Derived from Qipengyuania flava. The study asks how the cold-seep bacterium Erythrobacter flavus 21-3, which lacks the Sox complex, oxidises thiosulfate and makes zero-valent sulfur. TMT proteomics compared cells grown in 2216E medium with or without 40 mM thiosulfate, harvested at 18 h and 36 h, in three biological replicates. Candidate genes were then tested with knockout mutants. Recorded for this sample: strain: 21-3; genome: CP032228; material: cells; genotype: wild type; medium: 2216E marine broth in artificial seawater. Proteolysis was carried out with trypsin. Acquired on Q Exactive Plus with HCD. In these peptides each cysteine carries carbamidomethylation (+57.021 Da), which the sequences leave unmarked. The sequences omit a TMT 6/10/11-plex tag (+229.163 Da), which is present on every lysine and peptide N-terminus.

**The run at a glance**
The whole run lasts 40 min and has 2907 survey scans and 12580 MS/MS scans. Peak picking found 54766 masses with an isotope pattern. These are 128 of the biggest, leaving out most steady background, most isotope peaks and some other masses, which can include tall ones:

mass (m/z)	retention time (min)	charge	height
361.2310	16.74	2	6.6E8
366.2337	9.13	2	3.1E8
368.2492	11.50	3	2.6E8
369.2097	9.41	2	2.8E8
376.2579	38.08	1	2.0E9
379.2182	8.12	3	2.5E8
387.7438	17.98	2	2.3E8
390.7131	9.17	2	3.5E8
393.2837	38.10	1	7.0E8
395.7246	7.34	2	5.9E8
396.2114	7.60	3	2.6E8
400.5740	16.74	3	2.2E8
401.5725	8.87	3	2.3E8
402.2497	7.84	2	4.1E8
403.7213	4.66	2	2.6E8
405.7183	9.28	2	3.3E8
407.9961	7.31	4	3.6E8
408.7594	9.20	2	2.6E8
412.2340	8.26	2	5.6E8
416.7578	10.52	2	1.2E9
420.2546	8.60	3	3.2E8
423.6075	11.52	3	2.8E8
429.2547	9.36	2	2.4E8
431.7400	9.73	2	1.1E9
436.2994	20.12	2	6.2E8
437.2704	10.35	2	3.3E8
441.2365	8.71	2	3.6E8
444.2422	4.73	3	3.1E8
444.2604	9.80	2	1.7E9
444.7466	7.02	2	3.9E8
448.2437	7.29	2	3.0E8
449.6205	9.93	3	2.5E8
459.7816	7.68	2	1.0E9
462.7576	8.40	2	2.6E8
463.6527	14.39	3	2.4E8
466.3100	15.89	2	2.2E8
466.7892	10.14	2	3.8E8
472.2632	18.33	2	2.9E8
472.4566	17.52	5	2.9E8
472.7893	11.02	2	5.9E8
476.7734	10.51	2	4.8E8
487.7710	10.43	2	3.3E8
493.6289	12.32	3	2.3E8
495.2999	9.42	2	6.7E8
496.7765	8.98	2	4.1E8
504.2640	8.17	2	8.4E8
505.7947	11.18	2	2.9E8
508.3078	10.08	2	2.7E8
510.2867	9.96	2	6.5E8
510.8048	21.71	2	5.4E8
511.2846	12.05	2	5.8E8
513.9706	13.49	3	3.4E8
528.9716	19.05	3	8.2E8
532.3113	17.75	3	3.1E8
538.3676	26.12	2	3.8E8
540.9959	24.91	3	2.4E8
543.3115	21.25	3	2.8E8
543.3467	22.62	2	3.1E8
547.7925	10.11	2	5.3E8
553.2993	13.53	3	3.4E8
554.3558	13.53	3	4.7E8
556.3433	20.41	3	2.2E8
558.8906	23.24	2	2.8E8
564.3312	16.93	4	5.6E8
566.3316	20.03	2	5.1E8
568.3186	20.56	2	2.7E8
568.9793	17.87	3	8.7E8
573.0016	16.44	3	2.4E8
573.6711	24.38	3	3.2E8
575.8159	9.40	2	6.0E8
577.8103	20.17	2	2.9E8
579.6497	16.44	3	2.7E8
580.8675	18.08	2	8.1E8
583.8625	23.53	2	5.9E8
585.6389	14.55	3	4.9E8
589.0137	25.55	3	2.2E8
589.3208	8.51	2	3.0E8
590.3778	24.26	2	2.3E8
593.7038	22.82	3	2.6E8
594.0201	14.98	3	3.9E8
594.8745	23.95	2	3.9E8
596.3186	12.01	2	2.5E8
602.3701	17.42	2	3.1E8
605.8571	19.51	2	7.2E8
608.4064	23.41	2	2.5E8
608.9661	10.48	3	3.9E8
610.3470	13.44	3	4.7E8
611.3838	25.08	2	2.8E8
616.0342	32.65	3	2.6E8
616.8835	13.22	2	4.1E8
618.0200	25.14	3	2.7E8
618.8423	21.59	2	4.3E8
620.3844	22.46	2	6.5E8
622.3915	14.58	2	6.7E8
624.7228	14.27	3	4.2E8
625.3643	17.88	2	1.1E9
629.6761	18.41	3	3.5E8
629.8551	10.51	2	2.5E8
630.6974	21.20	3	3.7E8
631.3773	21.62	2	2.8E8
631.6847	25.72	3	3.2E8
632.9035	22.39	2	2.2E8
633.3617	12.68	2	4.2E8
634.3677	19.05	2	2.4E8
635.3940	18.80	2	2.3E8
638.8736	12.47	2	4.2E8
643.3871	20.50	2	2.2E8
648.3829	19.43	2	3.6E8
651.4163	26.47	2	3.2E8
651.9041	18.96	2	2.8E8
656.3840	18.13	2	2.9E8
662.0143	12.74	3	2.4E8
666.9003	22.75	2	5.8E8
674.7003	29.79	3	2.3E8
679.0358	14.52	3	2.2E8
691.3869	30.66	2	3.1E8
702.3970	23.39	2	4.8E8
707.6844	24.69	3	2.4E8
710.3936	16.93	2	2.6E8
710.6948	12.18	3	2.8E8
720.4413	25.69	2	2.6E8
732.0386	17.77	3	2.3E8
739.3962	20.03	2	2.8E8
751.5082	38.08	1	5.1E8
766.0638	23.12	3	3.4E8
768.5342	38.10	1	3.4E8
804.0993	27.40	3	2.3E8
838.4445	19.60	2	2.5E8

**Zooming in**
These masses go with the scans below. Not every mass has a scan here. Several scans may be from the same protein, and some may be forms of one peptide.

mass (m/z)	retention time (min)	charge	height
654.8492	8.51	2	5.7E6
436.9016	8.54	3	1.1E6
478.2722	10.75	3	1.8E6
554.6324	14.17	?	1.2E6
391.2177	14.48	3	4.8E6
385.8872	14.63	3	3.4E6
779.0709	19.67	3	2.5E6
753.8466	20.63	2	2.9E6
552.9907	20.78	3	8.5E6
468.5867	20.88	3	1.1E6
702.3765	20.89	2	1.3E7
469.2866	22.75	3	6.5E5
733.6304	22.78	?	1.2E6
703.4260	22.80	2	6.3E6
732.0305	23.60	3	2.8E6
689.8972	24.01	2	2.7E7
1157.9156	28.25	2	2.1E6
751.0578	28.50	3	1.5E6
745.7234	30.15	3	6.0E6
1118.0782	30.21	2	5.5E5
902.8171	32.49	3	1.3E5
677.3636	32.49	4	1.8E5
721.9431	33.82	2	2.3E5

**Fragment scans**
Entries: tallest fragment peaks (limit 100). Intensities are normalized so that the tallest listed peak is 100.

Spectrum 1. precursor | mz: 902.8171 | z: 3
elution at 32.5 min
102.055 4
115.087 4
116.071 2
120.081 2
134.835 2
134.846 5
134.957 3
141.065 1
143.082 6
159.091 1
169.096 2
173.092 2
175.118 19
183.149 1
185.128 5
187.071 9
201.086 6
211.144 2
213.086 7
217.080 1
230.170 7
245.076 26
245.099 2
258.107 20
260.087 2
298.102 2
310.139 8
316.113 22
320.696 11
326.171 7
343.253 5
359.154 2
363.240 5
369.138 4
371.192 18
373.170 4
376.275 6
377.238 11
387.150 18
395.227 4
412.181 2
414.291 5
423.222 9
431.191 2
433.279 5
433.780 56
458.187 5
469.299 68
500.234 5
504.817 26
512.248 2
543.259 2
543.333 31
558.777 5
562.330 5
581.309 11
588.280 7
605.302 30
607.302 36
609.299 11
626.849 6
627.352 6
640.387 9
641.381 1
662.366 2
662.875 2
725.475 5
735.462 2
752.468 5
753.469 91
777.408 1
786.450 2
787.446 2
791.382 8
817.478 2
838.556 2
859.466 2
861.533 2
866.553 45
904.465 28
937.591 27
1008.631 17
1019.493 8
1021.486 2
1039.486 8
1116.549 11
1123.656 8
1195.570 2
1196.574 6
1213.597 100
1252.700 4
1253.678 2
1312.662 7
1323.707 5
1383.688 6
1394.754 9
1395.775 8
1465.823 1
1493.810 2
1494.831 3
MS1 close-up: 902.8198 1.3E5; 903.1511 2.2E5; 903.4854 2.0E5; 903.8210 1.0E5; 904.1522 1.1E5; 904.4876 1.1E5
What each peak is:
175.118  y1
605.302  y5
791.382  y6
904.465  y7
1019.493  y8
1116.549  y9
558.777  y9++
1213.597  y10
607.302  y10++
1312.662  y11
343.253  b1
414.291  b2
543.333  b3
640.387  b4
753.469  b5
866.553  b6
937.591  b7
1008.631  b8
1123.656  b9
1252.700  b10
588.280  y5-NH3
1196.574  y10-NH3
735.462  b5-H2O
725.475  a5
838.556  a6
115.087  int(AA-CO)
143.082  int(AA)
169.096  int(PA)
173.092  int(AE-CO)
183.149  int(PI-CO)
185.128  int(IA)
187.071  int(AD)
201.086  int(AE)
211.144  int(PI)
213.086  int(PD)
217.080  int(DE-CO)
245.076  int(DE)
258.107  int(AAD)
298.102  int(ADE-H2O)
310.139  int(PPD)
316.113  int(ADE)
326.171  int(PDL)
371.192  int(IAAD)
387.150  int(AADE)
423.222  int(PPDL)
431.191  int(PAFD)
512.248  int(PDLW)
609.299  int(PPDLW)
102.055  imm. E
120.081  imm. F
159.091  imm. W
230.170  tag ion
Assignment: IAEPIIAADEAAVPPDLWPAFDR (99%)
Protein: Alpha/beta hydrolase (EKJ_12910, A0A3T1CHG8, Qipengyuania flava)

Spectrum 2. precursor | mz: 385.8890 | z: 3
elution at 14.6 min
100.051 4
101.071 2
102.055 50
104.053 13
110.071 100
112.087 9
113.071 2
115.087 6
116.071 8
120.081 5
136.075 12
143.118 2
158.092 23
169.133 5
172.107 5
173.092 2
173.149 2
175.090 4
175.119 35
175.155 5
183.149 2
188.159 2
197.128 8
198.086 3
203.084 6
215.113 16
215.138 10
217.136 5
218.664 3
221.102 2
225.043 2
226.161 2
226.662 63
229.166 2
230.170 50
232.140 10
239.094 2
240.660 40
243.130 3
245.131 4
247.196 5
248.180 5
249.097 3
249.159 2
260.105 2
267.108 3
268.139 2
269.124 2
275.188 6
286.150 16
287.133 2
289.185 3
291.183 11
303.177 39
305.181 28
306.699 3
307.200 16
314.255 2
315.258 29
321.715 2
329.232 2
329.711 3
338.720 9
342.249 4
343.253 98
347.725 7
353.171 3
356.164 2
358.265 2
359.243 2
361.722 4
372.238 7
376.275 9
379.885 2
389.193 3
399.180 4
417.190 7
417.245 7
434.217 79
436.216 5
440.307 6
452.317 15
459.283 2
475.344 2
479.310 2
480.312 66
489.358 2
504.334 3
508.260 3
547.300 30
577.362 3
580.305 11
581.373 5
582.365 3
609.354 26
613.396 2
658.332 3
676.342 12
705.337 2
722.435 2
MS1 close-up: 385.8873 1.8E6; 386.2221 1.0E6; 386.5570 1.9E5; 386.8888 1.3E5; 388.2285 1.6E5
What each peak is:
175.119  y1
232.140  y2
303.177  y3
434.217  y4
547.300  y5
676.342  y6
343.253  b1
480.312  b2
240.660  b2++
609.354  b3
305.181  b3++
722.435  b4
361.722  b4++
158.092  y1-NH3
215.113  y2-NH3
286.150  y3-NH3
417.190  y4-NH3
658.332  y6-H2O
315.258  a1
452.317  a2
379.885  p-H2O+++
175.090  int(MA-CO)
203.084  int(MA)
217.136  int(IM-CO)
245.131  int(IM)
249.097  int(HE-H2O)
260.105  int(MAG)
267.108  int(HE)
102.055  imm. E
104.053  imm. M
110.071  imm. H
112.087  imm. R-NH3
230.170  tag ion
Assignment: LHEIMAGR (99%)
Protein: phosphoenolpyruvate--protein phosphotransferase (ptsP, A0A222EY21, Qipengyuania flava)

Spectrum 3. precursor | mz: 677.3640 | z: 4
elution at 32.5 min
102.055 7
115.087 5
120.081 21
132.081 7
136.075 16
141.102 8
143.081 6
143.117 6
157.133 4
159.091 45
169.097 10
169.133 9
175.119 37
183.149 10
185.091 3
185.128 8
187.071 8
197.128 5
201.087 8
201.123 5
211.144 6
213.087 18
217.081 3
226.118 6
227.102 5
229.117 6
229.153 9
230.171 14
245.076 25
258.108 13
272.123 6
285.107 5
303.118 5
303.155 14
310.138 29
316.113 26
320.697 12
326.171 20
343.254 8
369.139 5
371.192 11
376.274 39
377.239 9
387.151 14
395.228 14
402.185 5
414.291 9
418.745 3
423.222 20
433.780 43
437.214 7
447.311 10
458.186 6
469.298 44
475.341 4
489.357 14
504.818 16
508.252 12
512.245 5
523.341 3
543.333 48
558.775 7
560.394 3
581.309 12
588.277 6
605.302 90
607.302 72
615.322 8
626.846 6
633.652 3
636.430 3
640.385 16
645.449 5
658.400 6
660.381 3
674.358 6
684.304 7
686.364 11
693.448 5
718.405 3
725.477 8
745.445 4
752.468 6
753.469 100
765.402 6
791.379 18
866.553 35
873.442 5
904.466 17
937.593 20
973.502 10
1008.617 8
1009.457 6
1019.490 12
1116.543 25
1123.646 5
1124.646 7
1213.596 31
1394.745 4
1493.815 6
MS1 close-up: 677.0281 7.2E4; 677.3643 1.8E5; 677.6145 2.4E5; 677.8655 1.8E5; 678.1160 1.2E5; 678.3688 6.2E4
The same neutral mass as scan 1, in a different charge state and at about the same time. Shared peaks include scan 1's y5, y6, y7, y8, y9, y9++, y10 and y10++.
What each peak is:
175.119  y1
437.214  y3
508.252  y4
605.302  y5
303.155  y5++
791.379  y6
904.466  y7
1019.490  y8
1116.543  y9
558.775  y9++
1213.596  y10
607.302  y10++
343.254  b1
414.291  b2
543.333  b3
640.385  b4
753.469  b5
866.553  b6
937.593  b7
1008.617  b8
1123.646  b9
588.277  y5-NH3
725.477  a5
115.087  int(AA-CO)
141.102  int(PA-CO)
143.081  int(AA)
157.133  int(IA-CO)
169.097  int(PA)
169.133  int(VP-CO)
183.149  int(PI-CO)
185.091  int(PD-CO)
185.128  int(IA)
187.071  int(AD)
197.128  int(VP)
201.087  int(AE)
201.123  int(DL-CO)
211.144  int(PI)
213.087  int(PD)
217.081  int(DE-CO)
227.102  int(EP)
229.117  int(DL)
245.076  int(DE)
258.108  int(AAD)
272.123  int(EAA)
310.138  int(PPD)
316.113  int(ADE)
326.171  int(PDL)
371.192  int(IAAD)
387.151  int(AADE)
423.222  int(PPDL)
512.245  int(PDLW)
102.055  imm. E
120.081  imm. F
159.091  imm. W
230.171  tag ion
Assignment: IAEPIIAADEAAVPPDLWPAFDR (99%)
Protein: Alpha/beta hydrolase (EKJ_12910, A0A3T1CHG8, Qipengyuania flava)

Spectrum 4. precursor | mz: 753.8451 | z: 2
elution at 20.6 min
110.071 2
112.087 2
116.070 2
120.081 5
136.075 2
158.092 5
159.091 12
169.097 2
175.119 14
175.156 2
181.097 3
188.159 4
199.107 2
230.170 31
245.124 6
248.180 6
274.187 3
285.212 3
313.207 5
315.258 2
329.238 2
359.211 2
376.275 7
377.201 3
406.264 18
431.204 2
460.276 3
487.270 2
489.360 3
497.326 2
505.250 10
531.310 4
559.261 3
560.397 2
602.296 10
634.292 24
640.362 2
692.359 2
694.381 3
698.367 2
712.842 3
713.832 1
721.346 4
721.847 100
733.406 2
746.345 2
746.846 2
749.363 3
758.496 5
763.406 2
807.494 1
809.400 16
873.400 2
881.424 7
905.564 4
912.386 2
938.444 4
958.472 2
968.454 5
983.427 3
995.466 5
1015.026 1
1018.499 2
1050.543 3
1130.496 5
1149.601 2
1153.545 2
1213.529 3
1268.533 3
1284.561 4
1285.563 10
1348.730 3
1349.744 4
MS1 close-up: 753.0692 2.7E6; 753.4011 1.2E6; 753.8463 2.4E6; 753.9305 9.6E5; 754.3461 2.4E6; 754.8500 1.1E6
What each peak is:
175.119  y1
505.250  y4
634.292  y5
912.386  y7
983.427  y8
1130.496  y9
377.201  b1
873.400  b5
158.092  y1-NH3
245.124  y2-NH3
431.204  y3-NH3
460.276  b2-CH4SO
531.310  b3-CH4SO
809.400  b5-CH4SO
938.444  b6-CH4SO
995.466  b7-CH4SO
721.847  p-CH4SO++
112.087  imm. R-NH3
120.081  imm. F
136.075  imm. Y
159.091  imm. W
230.170  tag ion
Assignment: M[Oxidation]FAYDEGWSR (99%)
Protein: phosphoenolpyruvate--protein phosphotransferase (ptsP, A0A222EY21, Qipengyuania flava)

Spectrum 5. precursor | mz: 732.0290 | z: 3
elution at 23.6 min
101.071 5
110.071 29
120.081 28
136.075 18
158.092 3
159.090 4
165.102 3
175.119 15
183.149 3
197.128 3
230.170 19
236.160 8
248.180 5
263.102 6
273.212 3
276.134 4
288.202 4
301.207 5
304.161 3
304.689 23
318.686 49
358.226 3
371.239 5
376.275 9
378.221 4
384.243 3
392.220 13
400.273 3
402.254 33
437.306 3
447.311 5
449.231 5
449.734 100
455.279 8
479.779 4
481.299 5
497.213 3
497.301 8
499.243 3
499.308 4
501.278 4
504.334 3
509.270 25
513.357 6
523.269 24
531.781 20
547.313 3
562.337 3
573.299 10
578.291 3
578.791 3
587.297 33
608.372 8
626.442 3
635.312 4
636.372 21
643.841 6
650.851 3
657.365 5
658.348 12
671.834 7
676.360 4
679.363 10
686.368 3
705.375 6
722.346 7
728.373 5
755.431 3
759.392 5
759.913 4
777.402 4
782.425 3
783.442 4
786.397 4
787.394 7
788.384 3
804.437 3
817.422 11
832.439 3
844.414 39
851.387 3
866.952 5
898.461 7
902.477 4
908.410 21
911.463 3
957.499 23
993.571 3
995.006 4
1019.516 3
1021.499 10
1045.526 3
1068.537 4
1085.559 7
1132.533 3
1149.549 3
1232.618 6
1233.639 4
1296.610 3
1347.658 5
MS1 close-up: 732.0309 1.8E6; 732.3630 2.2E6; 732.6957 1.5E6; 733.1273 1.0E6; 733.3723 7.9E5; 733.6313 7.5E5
What each peak is:
175.119  y1
288.202  y2
635.312  y5
722.346  y6
851.387  y7
908.410  y8
1021.499  y9
1149.549  y10
1296.610  y11
301.207  b1
402.254  b2
499.308  b3
636.372  b4
318.686  b4++
783.442  b5
392.220  b5++
898.461  b6
449.734  b6++
1045.526  b7
523.269  b7++
587.297  b8++
643.841  b9++
158.092  y1-NH3
371.239  y3-CH4SO
658.348  y6-CH4SO
787.394  y7-CH4SO
844.414  y8-CH4SO
957.499  y9-CH4SO
1085.559  y10-CH4SO
1132.533  y10-NH3
1232.618  y11-CH4SO
1347.658  y12-CH4SO
384.243  b2-H2O
481.299  b3-H2O
578.291  b8-H2O++
578.791  b8-NH3++
273.212  a1
608.372  a4
263.102  int(FD)
276.134  int(FQ)
497.213  int(PHFD)
101.071  imm. Q
110.071  imm. H
120.081  imm. F
230.170  tag ion
Assignment: ATPHFDFQLGESAEM[Oxidation]IR (99%)
Protein: Isovaleryl-CoA dehydrogenase (D0Y83_04320, A0A222EQZ9, Qipengyuania flava)

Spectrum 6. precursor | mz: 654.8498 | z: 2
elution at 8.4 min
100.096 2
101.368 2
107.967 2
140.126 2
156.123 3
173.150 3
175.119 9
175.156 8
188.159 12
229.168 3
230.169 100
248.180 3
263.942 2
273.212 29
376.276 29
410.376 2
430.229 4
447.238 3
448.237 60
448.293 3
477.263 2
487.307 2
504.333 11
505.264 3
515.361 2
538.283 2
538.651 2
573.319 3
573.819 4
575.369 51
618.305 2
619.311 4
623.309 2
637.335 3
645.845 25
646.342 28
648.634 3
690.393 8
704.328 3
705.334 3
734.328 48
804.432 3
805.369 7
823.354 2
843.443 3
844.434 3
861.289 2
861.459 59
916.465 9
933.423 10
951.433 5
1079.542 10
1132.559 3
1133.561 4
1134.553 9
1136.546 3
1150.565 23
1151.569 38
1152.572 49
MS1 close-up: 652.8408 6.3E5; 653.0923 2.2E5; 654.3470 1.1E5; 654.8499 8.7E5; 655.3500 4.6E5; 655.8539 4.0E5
What each peak is:
376.276  y1
504.333  y2
575.369  y3
690.393  y4
804.432  y5
861.459  y6
448.237  b1
505.264  b2
734.328  b4
805.369  b5
933.423  b6
487.307  y2-NH3
843.443  y6-H2O
844.434  y6-NH3
477.263  a2
645.845  p-H2O++
646.342  p-NH3++
230.169  tag ion
Assignment: W[Dioxidation]GNDAQK (90%)
Protein: Isovaleryl-CoA dehydrogenase (D0Y83_04320, A0A222EQZ9, Qipengyuania flava)

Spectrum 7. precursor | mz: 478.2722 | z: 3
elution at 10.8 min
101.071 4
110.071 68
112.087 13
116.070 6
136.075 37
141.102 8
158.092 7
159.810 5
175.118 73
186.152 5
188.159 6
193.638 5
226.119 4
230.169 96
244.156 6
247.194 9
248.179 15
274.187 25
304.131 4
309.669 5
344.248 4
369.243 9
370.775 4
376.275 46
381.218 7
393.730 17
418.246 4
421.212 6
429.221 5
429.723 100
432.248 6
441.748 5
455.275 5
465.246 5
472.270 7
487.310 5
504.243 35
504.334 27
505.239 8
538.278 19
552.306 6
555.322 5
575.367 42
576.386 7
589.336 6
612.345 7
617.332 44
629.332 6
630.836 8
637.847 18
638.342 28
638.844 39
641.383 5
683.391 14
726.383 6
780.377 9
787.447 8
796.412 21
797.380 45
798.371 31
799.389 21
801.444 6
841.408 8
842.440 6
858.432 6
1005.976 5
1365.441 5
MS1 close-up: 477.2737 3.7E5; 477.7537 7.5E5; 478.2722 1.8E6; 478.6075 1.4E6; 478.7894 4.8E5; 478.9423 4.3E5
Against scan 6, the neutral mass is about 124.11 Da heavier. Shared peaks include that scan's y1, y2 and y3. Shifted by that mass: scan 6's b4 to 858.432 (b5 here).
What each peak is:
376.275  y1
504.334  y2
575.367  y3
193.638  b1++
858.432  b5
429.723  b5++
465.246  b6++
487.310  y2-NH3
244.156  y2-NH3++
555.322  b2-NH3
612.345  b3-NH3
726.383  b4-NH3
841.408  b5-NH3
421.212  b5-NH3++
472.270  p-H2O+++
101.071  imm. Q
112.087  imm. R-NH3
230.169  tag ion
Assignment: RWGNDAQK (70%); else none of these (30%)
Protein: Isovaleryl-CoA dehydrogenase (D0Y83_04320, A0A222EQZ9, Qipengyuania flava), if the peptide is right

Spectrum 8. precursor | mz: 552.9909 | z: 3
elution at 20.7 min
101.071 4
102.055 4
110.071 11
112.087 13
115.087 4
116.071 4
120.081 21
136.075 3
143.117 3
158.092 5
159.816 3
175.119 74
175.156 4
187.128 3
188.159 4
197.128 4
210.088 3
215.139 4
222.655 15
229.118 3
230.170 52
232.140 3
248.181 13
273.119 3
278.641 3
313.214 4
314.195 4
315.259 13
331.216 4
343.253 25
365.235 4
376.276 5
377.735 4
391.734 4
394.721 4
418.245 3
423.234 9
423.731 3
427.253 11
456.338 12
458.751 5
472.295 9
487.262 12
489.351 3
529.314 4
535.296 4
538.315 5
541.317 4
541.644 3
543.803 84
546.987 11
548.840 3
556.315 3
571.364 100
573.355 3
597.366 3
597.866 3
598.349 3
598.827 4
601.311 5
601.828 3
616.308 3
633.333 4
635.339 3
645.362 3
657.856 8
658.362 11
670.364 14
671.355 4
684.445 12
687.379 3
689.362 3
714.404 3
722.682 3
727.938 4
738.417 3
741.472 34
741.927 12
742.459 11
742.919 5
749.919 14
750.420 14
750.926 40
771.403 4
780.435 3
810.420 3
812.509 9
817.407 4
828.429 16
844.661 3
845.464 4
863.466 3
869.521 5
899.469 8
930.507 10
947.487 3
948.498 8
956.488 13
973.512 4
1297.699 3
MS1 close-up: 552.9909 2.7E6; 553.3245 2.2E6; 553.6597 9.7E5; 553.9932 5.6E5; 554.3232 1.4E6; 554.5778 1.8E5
What each peak is:
175.119  y1
331.216  y2
222.655  y3++
573.355  y4
687.379  y5
394.721  y6++
845.464  y7
423.234  y7++
458.751  y8++
973.512  y9
487.262  y9++
543.803  y10++
601.311  y11++
657.856  y12++
343.253  b1
456.338  b2
571.364  b3
684.445  b4
741.472  b5
812.509  b6
869.521  b7
741.927  b12++
158.092  y1-NH3
314.195  y2-NH3
556.315  y4-NH3
670.364  y5-NH3
771.403  y6-NH3
828.429  y7-NH3
899.469  y8-NH3
956.488  y9-NH3
535.296  y10-NH3++
1297.699  y12-NH3
315.259  a1
546.987  p-H2O+++
229.118  int(LD)
273.119  int(GTN)
102.055  imm. E
112.087  imm. R-NH3
230.170  tag ion
658.362  y12++ M+1
Assignment: LLDIGAGTNEIRR (99%)
Protein: Isovaleryl-CoA dehydrogenase (D0Y83_04320, A0A222EQZ9, Qipengyuania flava)

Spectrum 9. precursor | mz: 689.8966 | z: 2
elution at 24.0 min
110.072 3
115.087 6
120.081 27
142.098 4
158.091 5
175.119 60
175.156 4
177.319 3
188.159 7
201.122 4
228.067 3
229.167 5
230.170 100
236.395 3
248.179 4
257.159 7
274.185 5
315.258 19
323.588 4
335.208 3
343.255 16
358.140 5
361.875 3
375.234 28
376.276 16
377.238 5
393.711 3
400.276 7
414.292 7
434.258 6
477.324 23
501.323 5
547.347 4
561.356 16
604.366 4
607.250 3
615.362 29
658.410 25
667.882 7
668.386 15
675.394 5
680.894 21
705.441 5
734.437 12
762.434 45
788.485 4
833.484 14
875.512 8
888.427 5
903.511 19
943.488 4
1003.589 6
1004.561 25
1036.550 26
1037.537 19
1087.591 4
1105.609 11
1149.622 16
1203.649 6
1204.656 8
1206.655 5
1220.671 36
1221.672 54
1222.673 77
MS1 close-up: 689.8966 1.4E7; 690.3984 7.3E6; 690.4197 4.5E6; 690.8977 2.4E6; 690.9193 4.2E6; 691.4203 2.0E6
What each peak is:
175.119  y1
274.185  y2
375.234  y3
1036.550  y9
343.255  b1
400.276  b2
501.323  b3
615.362  b4
762.434  b5
875.512  b6
1004.561  b7
1105.609  b8
158.091  y1-NH3
257.159  y2-NH3
1087.591  b8-H2O
315.258  a1
734.437  a5
680.894  p-H2O++
120.081  imm. F
230.170  tag ion
Assignment: LGTNFIETVR (99%)
Protein: DNA-binding response regulator (D0Y83_01415, A0A5P6N7V8, Qipengyuania flava)
Likely also present: FGIGAIDTK (2+), giving y1 376.276, b2 434.258, y2 477.324, b3 547.347, b4 604.366, b6 788.485, b7 903.511

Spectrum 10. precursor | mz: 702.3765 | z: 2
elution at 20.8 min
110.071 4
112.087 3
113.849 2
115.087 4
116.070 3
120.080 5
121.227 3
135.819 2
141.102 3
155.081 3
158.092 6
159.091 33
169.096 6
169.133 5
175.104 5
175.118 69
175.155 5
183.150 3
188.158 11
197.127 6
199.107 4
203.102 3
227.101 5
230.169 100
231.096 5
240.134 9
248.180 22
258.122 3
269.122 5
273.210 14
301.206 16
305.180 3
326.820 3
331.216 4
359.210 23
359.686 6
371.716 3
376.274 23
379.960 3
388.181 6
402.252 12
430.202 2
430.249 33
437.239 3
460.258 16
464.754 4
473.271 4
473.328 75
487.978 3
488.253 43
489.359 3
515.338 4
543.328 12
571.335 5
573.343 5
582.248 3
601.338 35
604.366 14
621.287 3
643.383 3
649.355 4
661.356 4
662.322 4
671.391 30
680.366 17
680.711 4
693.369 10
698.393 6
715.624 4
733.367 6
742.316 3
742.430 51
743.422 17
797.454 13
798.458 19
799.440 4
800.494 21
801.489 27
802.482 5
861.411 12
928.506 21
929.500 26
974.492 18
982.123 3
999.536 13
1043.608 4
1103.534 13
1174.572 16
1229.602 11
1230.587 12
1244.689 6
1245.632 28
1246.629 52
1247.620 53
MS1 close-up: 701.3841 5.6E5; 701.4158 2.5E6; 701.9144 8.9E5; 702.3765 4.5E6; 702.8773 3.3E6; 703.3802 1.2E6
What each peak is:
175.118  y1
662.322  y5
733.367  y6
861.411  y7
974.492  y8
1103.534  y9
301.206  b1
430.249  b2
543.328  b3
671.391  b4
742.430  b5
928.506  b6
999.536  b7
158.092  y1-NH3
388.181  y3-NH3
273.210  a1
402.252  a2
515.338  a3
693.369  p-H2O++
112.087  imm. R-NH3
159.091  imm. W
230.169  tag ion
Assignment: AELQAWATER (99%)
Protein: phosphoenolpyruvate--protein phosphotransferase (ptsP, A0A222EY21, Qipengyuania flava)

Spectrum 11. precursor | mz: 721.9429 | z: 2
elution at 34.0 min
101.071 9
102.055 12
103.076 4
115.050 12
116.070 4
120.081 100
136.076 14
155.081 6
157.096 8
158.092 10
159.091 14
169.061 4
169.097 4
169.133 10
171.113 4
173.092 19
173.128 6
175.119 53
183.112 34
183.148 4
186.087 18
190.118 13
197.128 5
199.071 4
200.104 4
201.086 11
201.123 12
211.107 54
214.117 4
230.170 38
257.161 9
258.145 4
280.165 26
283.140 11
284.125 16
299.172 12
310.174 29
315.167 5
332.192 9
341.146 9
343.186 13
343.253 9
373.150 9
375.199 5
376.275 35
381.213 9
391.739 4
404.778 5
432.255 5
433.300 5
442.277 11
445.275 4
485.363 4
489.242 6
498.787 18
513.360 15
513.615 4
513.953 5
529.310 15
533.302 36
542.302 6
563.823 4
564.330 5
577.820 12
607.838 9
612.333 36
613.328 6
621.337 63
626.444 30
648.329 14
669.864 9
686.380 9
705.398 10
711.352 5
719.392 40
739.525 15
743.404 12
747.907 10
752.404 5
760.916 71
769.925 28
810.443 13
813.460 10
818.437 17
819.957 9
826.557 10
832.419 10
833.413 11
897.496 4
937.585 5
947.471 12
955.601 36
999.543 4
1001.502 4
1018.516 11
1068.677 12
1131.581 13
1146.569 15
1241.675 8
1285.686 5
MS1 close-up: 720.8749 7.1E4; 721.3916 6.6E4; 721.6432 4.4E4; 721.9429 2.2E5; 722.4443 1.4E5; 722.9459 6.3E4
What each peak is: none made
Assignment: no confident match

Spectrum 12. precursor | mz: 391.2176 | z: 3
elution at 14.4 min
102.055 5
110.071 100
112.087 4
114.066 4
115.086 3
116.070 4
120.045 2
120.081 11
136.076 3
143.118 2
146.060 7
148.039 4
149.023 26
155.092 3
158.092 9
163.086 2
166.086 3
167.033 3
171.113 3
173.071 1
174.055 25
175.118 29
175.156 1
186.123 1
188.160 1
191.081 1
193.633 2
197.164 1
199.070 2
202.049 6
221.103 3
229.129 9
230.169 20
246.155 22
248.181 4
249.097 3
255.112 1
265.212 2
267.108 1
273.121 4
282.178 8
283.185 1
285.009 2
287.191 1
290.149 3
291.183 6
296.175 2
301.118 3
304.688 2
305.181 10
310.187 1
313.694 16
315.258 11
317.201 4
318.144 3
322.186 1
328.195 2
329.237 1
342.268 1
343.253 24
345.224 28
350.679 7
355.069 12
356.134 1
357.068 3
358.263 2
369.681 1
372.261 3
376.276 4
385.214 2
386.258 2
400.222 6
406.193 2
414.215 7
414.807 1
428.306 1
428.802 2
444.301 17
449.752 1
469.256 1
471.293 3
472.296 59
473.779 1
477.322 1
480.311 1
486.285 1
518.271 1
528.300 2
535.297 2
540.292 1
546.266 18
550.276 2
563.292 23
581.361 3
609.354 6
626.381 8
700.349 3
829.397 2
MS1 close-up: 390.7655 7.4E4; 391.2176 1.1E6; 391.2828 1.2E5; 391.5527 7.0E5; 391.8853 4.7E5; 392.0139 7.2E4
Compared with scan 2, the neutral mass is about 15.99 Da heavier. Shared peaks include that scan's b1, b2, b3, b3++ and y1. Shifted by that mass: that scan's y5 to 563.292.
What each peak is:
175.118  y1
563.292  y5
829.397  y7
343.253  b1
480.311  b2
609.354  b3
305.181  b3++
158.092  y1-NH3
546.266  y5-NH3
406.193  y7-H2O++
296.175  b3-H2O++
315.258  a1
581.361  a3
385.214  p-H2O+++
102.055  imm. E
110.071  imm. H
112.087  imm. R-NH3
230.169  tag ion
Assignment: LHEIM[Oxidation]AGR (50%); else none of these (50%)
Protein: phosphoenolpyruvate--protein phosphotransferase (ptsP, A0A222EY21, Qipengyuania flava), if the peptide is right

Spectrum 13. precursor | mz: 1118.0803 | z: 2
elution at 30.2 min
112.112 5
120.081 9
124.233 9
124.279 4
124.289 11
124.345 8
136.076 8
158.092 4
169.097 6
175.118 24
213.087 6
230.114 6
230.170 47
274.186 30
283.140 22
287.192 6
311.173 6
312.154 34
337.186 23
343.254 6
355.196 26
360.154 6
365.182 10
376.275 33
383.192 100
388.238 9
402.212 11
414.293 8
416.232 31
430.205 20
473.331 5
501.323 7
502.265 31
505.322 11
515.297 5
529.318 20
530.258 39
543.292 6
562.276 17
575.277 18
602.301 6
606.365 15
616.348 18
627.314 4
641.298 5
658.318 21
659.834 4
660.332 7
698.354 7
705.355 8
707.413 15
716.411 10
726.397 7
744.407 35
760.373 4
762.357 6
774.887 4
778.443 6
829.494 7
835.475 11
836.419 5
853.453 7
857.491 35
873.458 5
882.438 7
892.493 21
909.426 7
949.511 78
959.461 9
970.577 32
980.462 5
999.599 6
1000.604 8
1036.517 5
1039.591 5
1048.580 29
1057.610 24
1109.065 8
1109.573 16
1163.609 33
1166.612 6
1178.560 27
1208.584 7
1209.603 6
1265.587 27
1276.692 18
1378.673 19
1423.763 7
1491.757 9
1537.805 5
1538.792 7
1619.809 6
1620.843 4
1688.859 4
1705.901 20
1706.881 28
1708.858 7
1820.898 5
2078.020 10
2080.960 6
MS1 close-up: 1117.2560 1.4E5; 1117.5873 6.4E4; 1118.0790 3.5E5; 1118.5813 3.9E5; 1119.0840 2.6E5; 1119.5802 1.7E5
What each peak is:
175.118  y1
562.276  y4
762.357  y6
909.426  y7
980.462  y8
1178.560  y10
1265.587  y11
1378.673  y12
1491.757  y13
1619.809  y14
287.192  b1
416.232  b2
529.318  b3
616.348  b4
744.407  b5
857.491  b6
970.577  b7
1057.610  b8
158.092  y1-NH3
1688.859  y15-H2O
726.397  b5-H2O
1039.591  b8-H2O
388.238  a2
501.323  a3
716.411  a5
829.494  a6
1109.065  p-H2O++
1109.573  p-NH3++
120.081  imm. F
230.170  tag ion
Assignment: GELSQLLSPTAFAEMQQR (99%)
Protein: Alpha/beta hydrolase (EKJ_12910, A0A3T1CHG8, Qipengyuania flava)

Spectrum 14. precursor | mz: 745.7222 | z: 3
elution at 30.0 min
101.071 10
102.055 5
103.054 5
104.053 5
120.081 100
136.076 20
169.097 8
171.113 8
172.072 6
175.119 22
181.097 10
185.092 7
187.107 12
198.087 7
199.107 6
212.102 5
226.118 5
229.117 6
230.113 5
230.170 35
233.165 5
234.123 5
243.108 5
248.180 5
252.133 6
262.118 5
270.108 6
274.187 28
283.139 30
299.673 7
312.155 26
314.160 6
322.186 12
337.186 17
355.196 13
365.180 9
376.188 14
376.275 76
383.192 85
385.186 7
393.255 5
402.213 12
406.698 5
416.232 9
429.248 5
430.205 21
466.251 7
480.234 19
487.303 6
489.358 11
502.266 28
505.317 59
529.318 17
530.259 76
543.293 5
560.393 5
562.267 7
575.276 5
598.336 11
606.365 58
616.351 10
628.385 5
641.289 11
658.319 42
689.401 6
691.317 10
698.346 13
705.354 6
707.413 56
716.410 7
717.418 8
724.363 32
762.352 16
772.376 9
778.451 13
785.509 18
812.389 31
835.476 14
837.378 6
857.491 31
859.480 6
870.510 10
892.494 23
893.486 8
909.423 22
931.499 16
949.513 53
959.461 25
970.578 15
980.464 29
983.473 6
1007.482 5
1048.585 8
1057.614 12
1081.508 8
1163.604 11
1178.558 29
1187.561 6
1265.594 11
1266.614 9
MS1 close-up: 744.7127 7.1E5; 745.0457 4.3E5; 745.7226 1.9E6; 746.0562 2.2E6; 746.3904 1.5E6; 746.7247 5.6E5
The same neutral mass as scan 13, at another charge and at about the same time. The peaks in common include scan 13's b8, y1, y4, y6, y7, y8, y10 and y11.
What each peak is:
175.119  y1
562.267  y4
691.317  y5
762.352  y6
909.423  y7
980.464  y8
1081.508  y9
1178.558  y10
1265.594  y11
416.232  b2
529.318  b3
616.351  b4
857.491  b6
970.578  b7
1057.614  b8
598.336  b4-H2O
101.071  imm. Q
102.055  imm. E
104.053  imm. M
120.081  imm. F
230.170  tag ion
Assignment: GELSQLLSPTAFAEMQQR (99%)
Protein: Alpha/beta hydrolase (EKJ_12910, A0A3T1CHG8, Qipengyuania flava)

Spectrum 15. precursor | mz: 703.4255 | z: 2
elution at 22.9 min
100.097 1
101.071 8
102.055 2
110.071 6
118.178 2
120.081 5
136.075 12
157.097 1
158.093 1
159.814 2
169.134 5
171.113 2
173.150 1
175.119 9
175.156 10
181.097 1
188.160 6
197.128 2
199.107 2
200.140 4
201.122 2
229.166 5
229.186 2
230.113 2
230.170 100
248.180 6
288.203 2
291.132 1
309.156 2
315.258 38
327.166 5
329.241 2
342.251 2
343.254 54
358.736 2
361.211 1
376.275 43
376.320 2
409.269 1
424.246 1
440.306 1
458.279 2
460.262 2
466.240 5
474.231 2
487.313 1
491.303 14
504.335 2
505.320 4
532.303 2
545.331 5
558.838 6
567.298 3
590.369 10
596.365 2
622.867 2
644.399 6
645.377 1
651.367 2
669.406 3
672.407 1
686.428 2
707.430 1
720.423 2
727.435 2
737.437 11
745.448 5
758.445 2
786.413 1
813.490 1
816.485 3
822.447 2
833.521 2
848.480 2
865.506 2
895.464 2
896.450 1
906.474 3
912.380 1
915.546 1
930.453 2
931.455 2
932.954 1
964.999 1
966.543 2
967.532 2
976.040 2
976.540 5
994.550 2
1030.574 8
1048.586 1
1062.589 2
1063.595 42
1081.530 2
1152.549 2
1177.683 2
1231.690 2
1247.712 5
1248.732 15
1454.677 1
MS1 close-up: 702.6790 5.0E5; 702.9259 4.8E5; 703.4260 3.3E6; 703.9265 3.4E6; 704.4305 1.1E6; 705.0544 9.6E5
What each peak is:
376.275  y1
491.303  y2
590.369  y3
737.437  y4
966.543  y6
1063.595  y7
532.303  y7++
343.254  b1
440.306  b2
669.406  b4
816.485  b5
915.546  b6
1030.574  b7
424.246  y5-H2O++
315.258  a1
171.113  int(PT-CO)
181.097  int(PT-H2O)
199.107  int(PT)
230.113  int(TQ)
309.156  int(PTQ-H2O)
327.166  int(PTQ)
474.231  int(PTQF)
101.071  imm. Q
120.081  imm. F
230.170  tag ion
Assignment: LPTQFVDK (99%)
Protein: Mannose-6-phosphate isomerase (D0Y83_12400, A0A5P6ND86, Qipengyuania flava)

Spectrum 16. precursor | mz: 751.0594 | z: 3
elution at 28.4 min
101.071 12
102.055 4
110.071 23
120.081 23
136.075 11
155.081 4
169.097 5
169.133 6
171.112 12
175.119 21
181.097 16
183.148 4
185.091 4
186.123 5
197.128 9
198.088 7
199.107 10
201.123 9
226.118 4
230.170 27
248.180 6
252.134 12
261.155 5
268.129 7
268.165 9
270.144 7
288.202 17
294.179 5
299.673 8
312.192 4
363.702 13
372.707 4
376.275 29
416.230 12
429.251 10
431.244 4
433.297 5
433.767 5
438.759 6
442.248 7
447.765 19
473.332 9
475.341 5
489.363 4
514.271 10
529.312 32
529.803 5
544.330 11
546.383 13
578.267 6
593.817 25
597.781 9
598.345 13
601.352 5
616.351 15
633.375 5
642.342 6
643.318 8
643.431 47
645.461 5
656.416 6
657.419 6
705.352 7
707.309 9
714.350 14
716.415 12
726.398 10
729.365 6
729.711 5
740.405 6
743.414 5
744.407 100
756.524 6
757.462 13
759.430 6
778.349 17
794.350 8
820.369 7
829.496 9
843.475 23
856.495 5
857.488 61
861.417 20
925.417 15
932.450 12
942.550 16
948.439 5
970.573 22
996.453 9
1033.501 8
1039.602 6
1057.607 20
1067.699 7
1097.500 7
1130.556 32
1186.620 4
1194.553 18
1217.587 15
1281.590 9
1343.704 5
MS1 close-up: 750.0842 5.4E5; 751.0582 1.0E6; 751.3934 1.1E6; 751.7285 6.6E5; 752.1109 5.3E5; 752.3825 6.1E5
Compared with scan 13, this peptide measures about 16.01 Da heavier. Recurring here: that scan's b2, b3, b4, b5, b6, b7, b8 and y1. Moved by the same mass: scan 13's y7 to 925.417, y8 to 996.453, y10 to 1194.553, y11 to 1281.590.
What each peak is:
175.119  y1
578.267  y4
707.309  y5
778.349  y6
925.417  y7
996.453  y8
1097.500  y9
1194.553  y10
597.781  y10++
1281.590  y11
416.230  b2
529.312  b3
616.351  b4
744.407  b5
857.488  b6
970.573  b7
1057.607  b8
514.271  y4-CH4SO
643.318  y5-CH4SO
714.350  y6-CH4SO
861.417  y7-CH4SO
932.450  y8-CH4SO
1033.501  y9-CH4SO
1130.556  y10-CH4SO
1217.587  y11-CH4SO
726.398  b5-H2O
1039.602  b8-H2O
716.415  a5
829.496  a6
252.134  int(PTA-H2O)
270.144  int(PTA)
101.071  imm. Q
102.055  imm. E
120.081  imm. F
230.170  tag ion
Assignment: GELSQLLSPTAFAEM[Oxidation]QQR (99%)
Protein: Alpha/beta hydrolase (EKJ_12910, A0A3T1CHG8, Qipengyuania flava)

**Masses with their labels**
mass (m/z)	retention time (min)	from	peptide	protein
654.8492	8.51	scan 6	W[Dioxidation]GNDAQK	Isovaleryl-CoA dehydrogenase (A0A222EQZ9)
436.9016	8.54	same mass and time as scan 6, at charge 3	W[Dioxidation]GNDAQK	Isovaleryl-CoA dehydrogenase (A0A222EQZ9)
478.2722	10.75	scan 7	RWGNDAQK (uncertain)	Isovaleryl-CoA dehydrogenase (A0A222EQZ9), if the peptide is right
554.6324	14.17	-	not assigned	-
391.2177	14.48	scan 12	LHEIM[Oxidation]AGR (uncertain)	ptsP, if the peptide is right
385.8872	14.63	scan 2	LHEIMAGR	ptsP
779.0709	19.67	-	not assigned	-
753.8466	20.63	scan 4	M[Oxidation]FAYDEGWSR	ptsP
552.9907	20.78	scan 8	LLDIGAGTNEIRR	Isovaleryl-CoA dehydrogenase (A0A222EQZ9)
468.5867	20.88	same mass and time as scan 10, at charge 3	AELQAWATER	ptsP
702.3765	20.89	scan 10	AELQAWATER	ptsP
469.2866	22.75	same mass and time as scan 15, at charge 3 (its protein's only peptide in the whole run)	LPTQFVDK	Mannose-6-phosphate isomerase (A0A5P6ND86) (rests on one peptide)
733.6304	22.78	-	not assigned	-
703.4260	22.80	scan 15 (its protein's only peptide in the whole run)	LPTQFVDK	Mannose-6-phosphate isomerase (A0A5P6ND86) (rests on one peptide)
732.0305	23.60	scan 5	ATPHFDFQLGESAEM[Oxidation]IR	Isovaleryl-CoA dehydrogenase (A0A222EQZ9)
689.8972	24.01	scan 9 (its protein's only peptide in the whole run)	LGTNFIETVR	DNA-binding response regulator (A0A5P6N7V8) (rests on one peptide)
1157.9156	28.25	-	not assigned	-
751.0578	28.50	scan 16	GELSQLLSPTAFAEM[Oxidation]QQR	Alpha/beta hydrolase (A0A3T1CHG8)
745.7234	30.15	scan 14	GELSQLLSPTAFAEMQQR	Alpha/beta hydrolase (A0A3T1CHG8)
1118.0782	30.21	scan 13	GELSQLLSPTAFAEMQQR	Alpha/beta hydrolase (A0A3T1CHG8)
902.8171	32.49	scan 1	IAEPIIAADEAAVPPDLWPAFDR	Alpha/beta hydrolase (A0A3T1CHG8)
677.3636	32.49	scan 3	IAEPIIAADEAAVPPDLWPAFDR	Alpha/beta hydrolase (A0A3T1CHG8)
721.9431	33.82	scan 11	not assigned	-

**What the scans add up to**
- Scans 1, 3, 13, 14 and 16: 2 peptides of Alpha/beta hydrolase (EKJ_12910, A0A3T1CHG8, Qipengyuania flava). These scans cover residues 203-225 and 236-253 of its 288 residues.
- Scans 2, 4 and 10: 3 peptides of phosphoenolpyruvate--protein phosphotransferase (ptsP, A0A222EY21, Qipengyuania flava). These scans cover residues 14-21, 255-264 and 742-751 of its 756 residues. Scan 12 may belong here too.
- Scans 5, 6 and 8: 3 peptides of Isovaleryl-CoA dehydrogenase (D0Y83_04320, A0A222EQZ9, Qipengyuania flava). These scans cover residues 3-19, 108-114 and 369-381 of its 393 residues. Scan 7 may belong here too.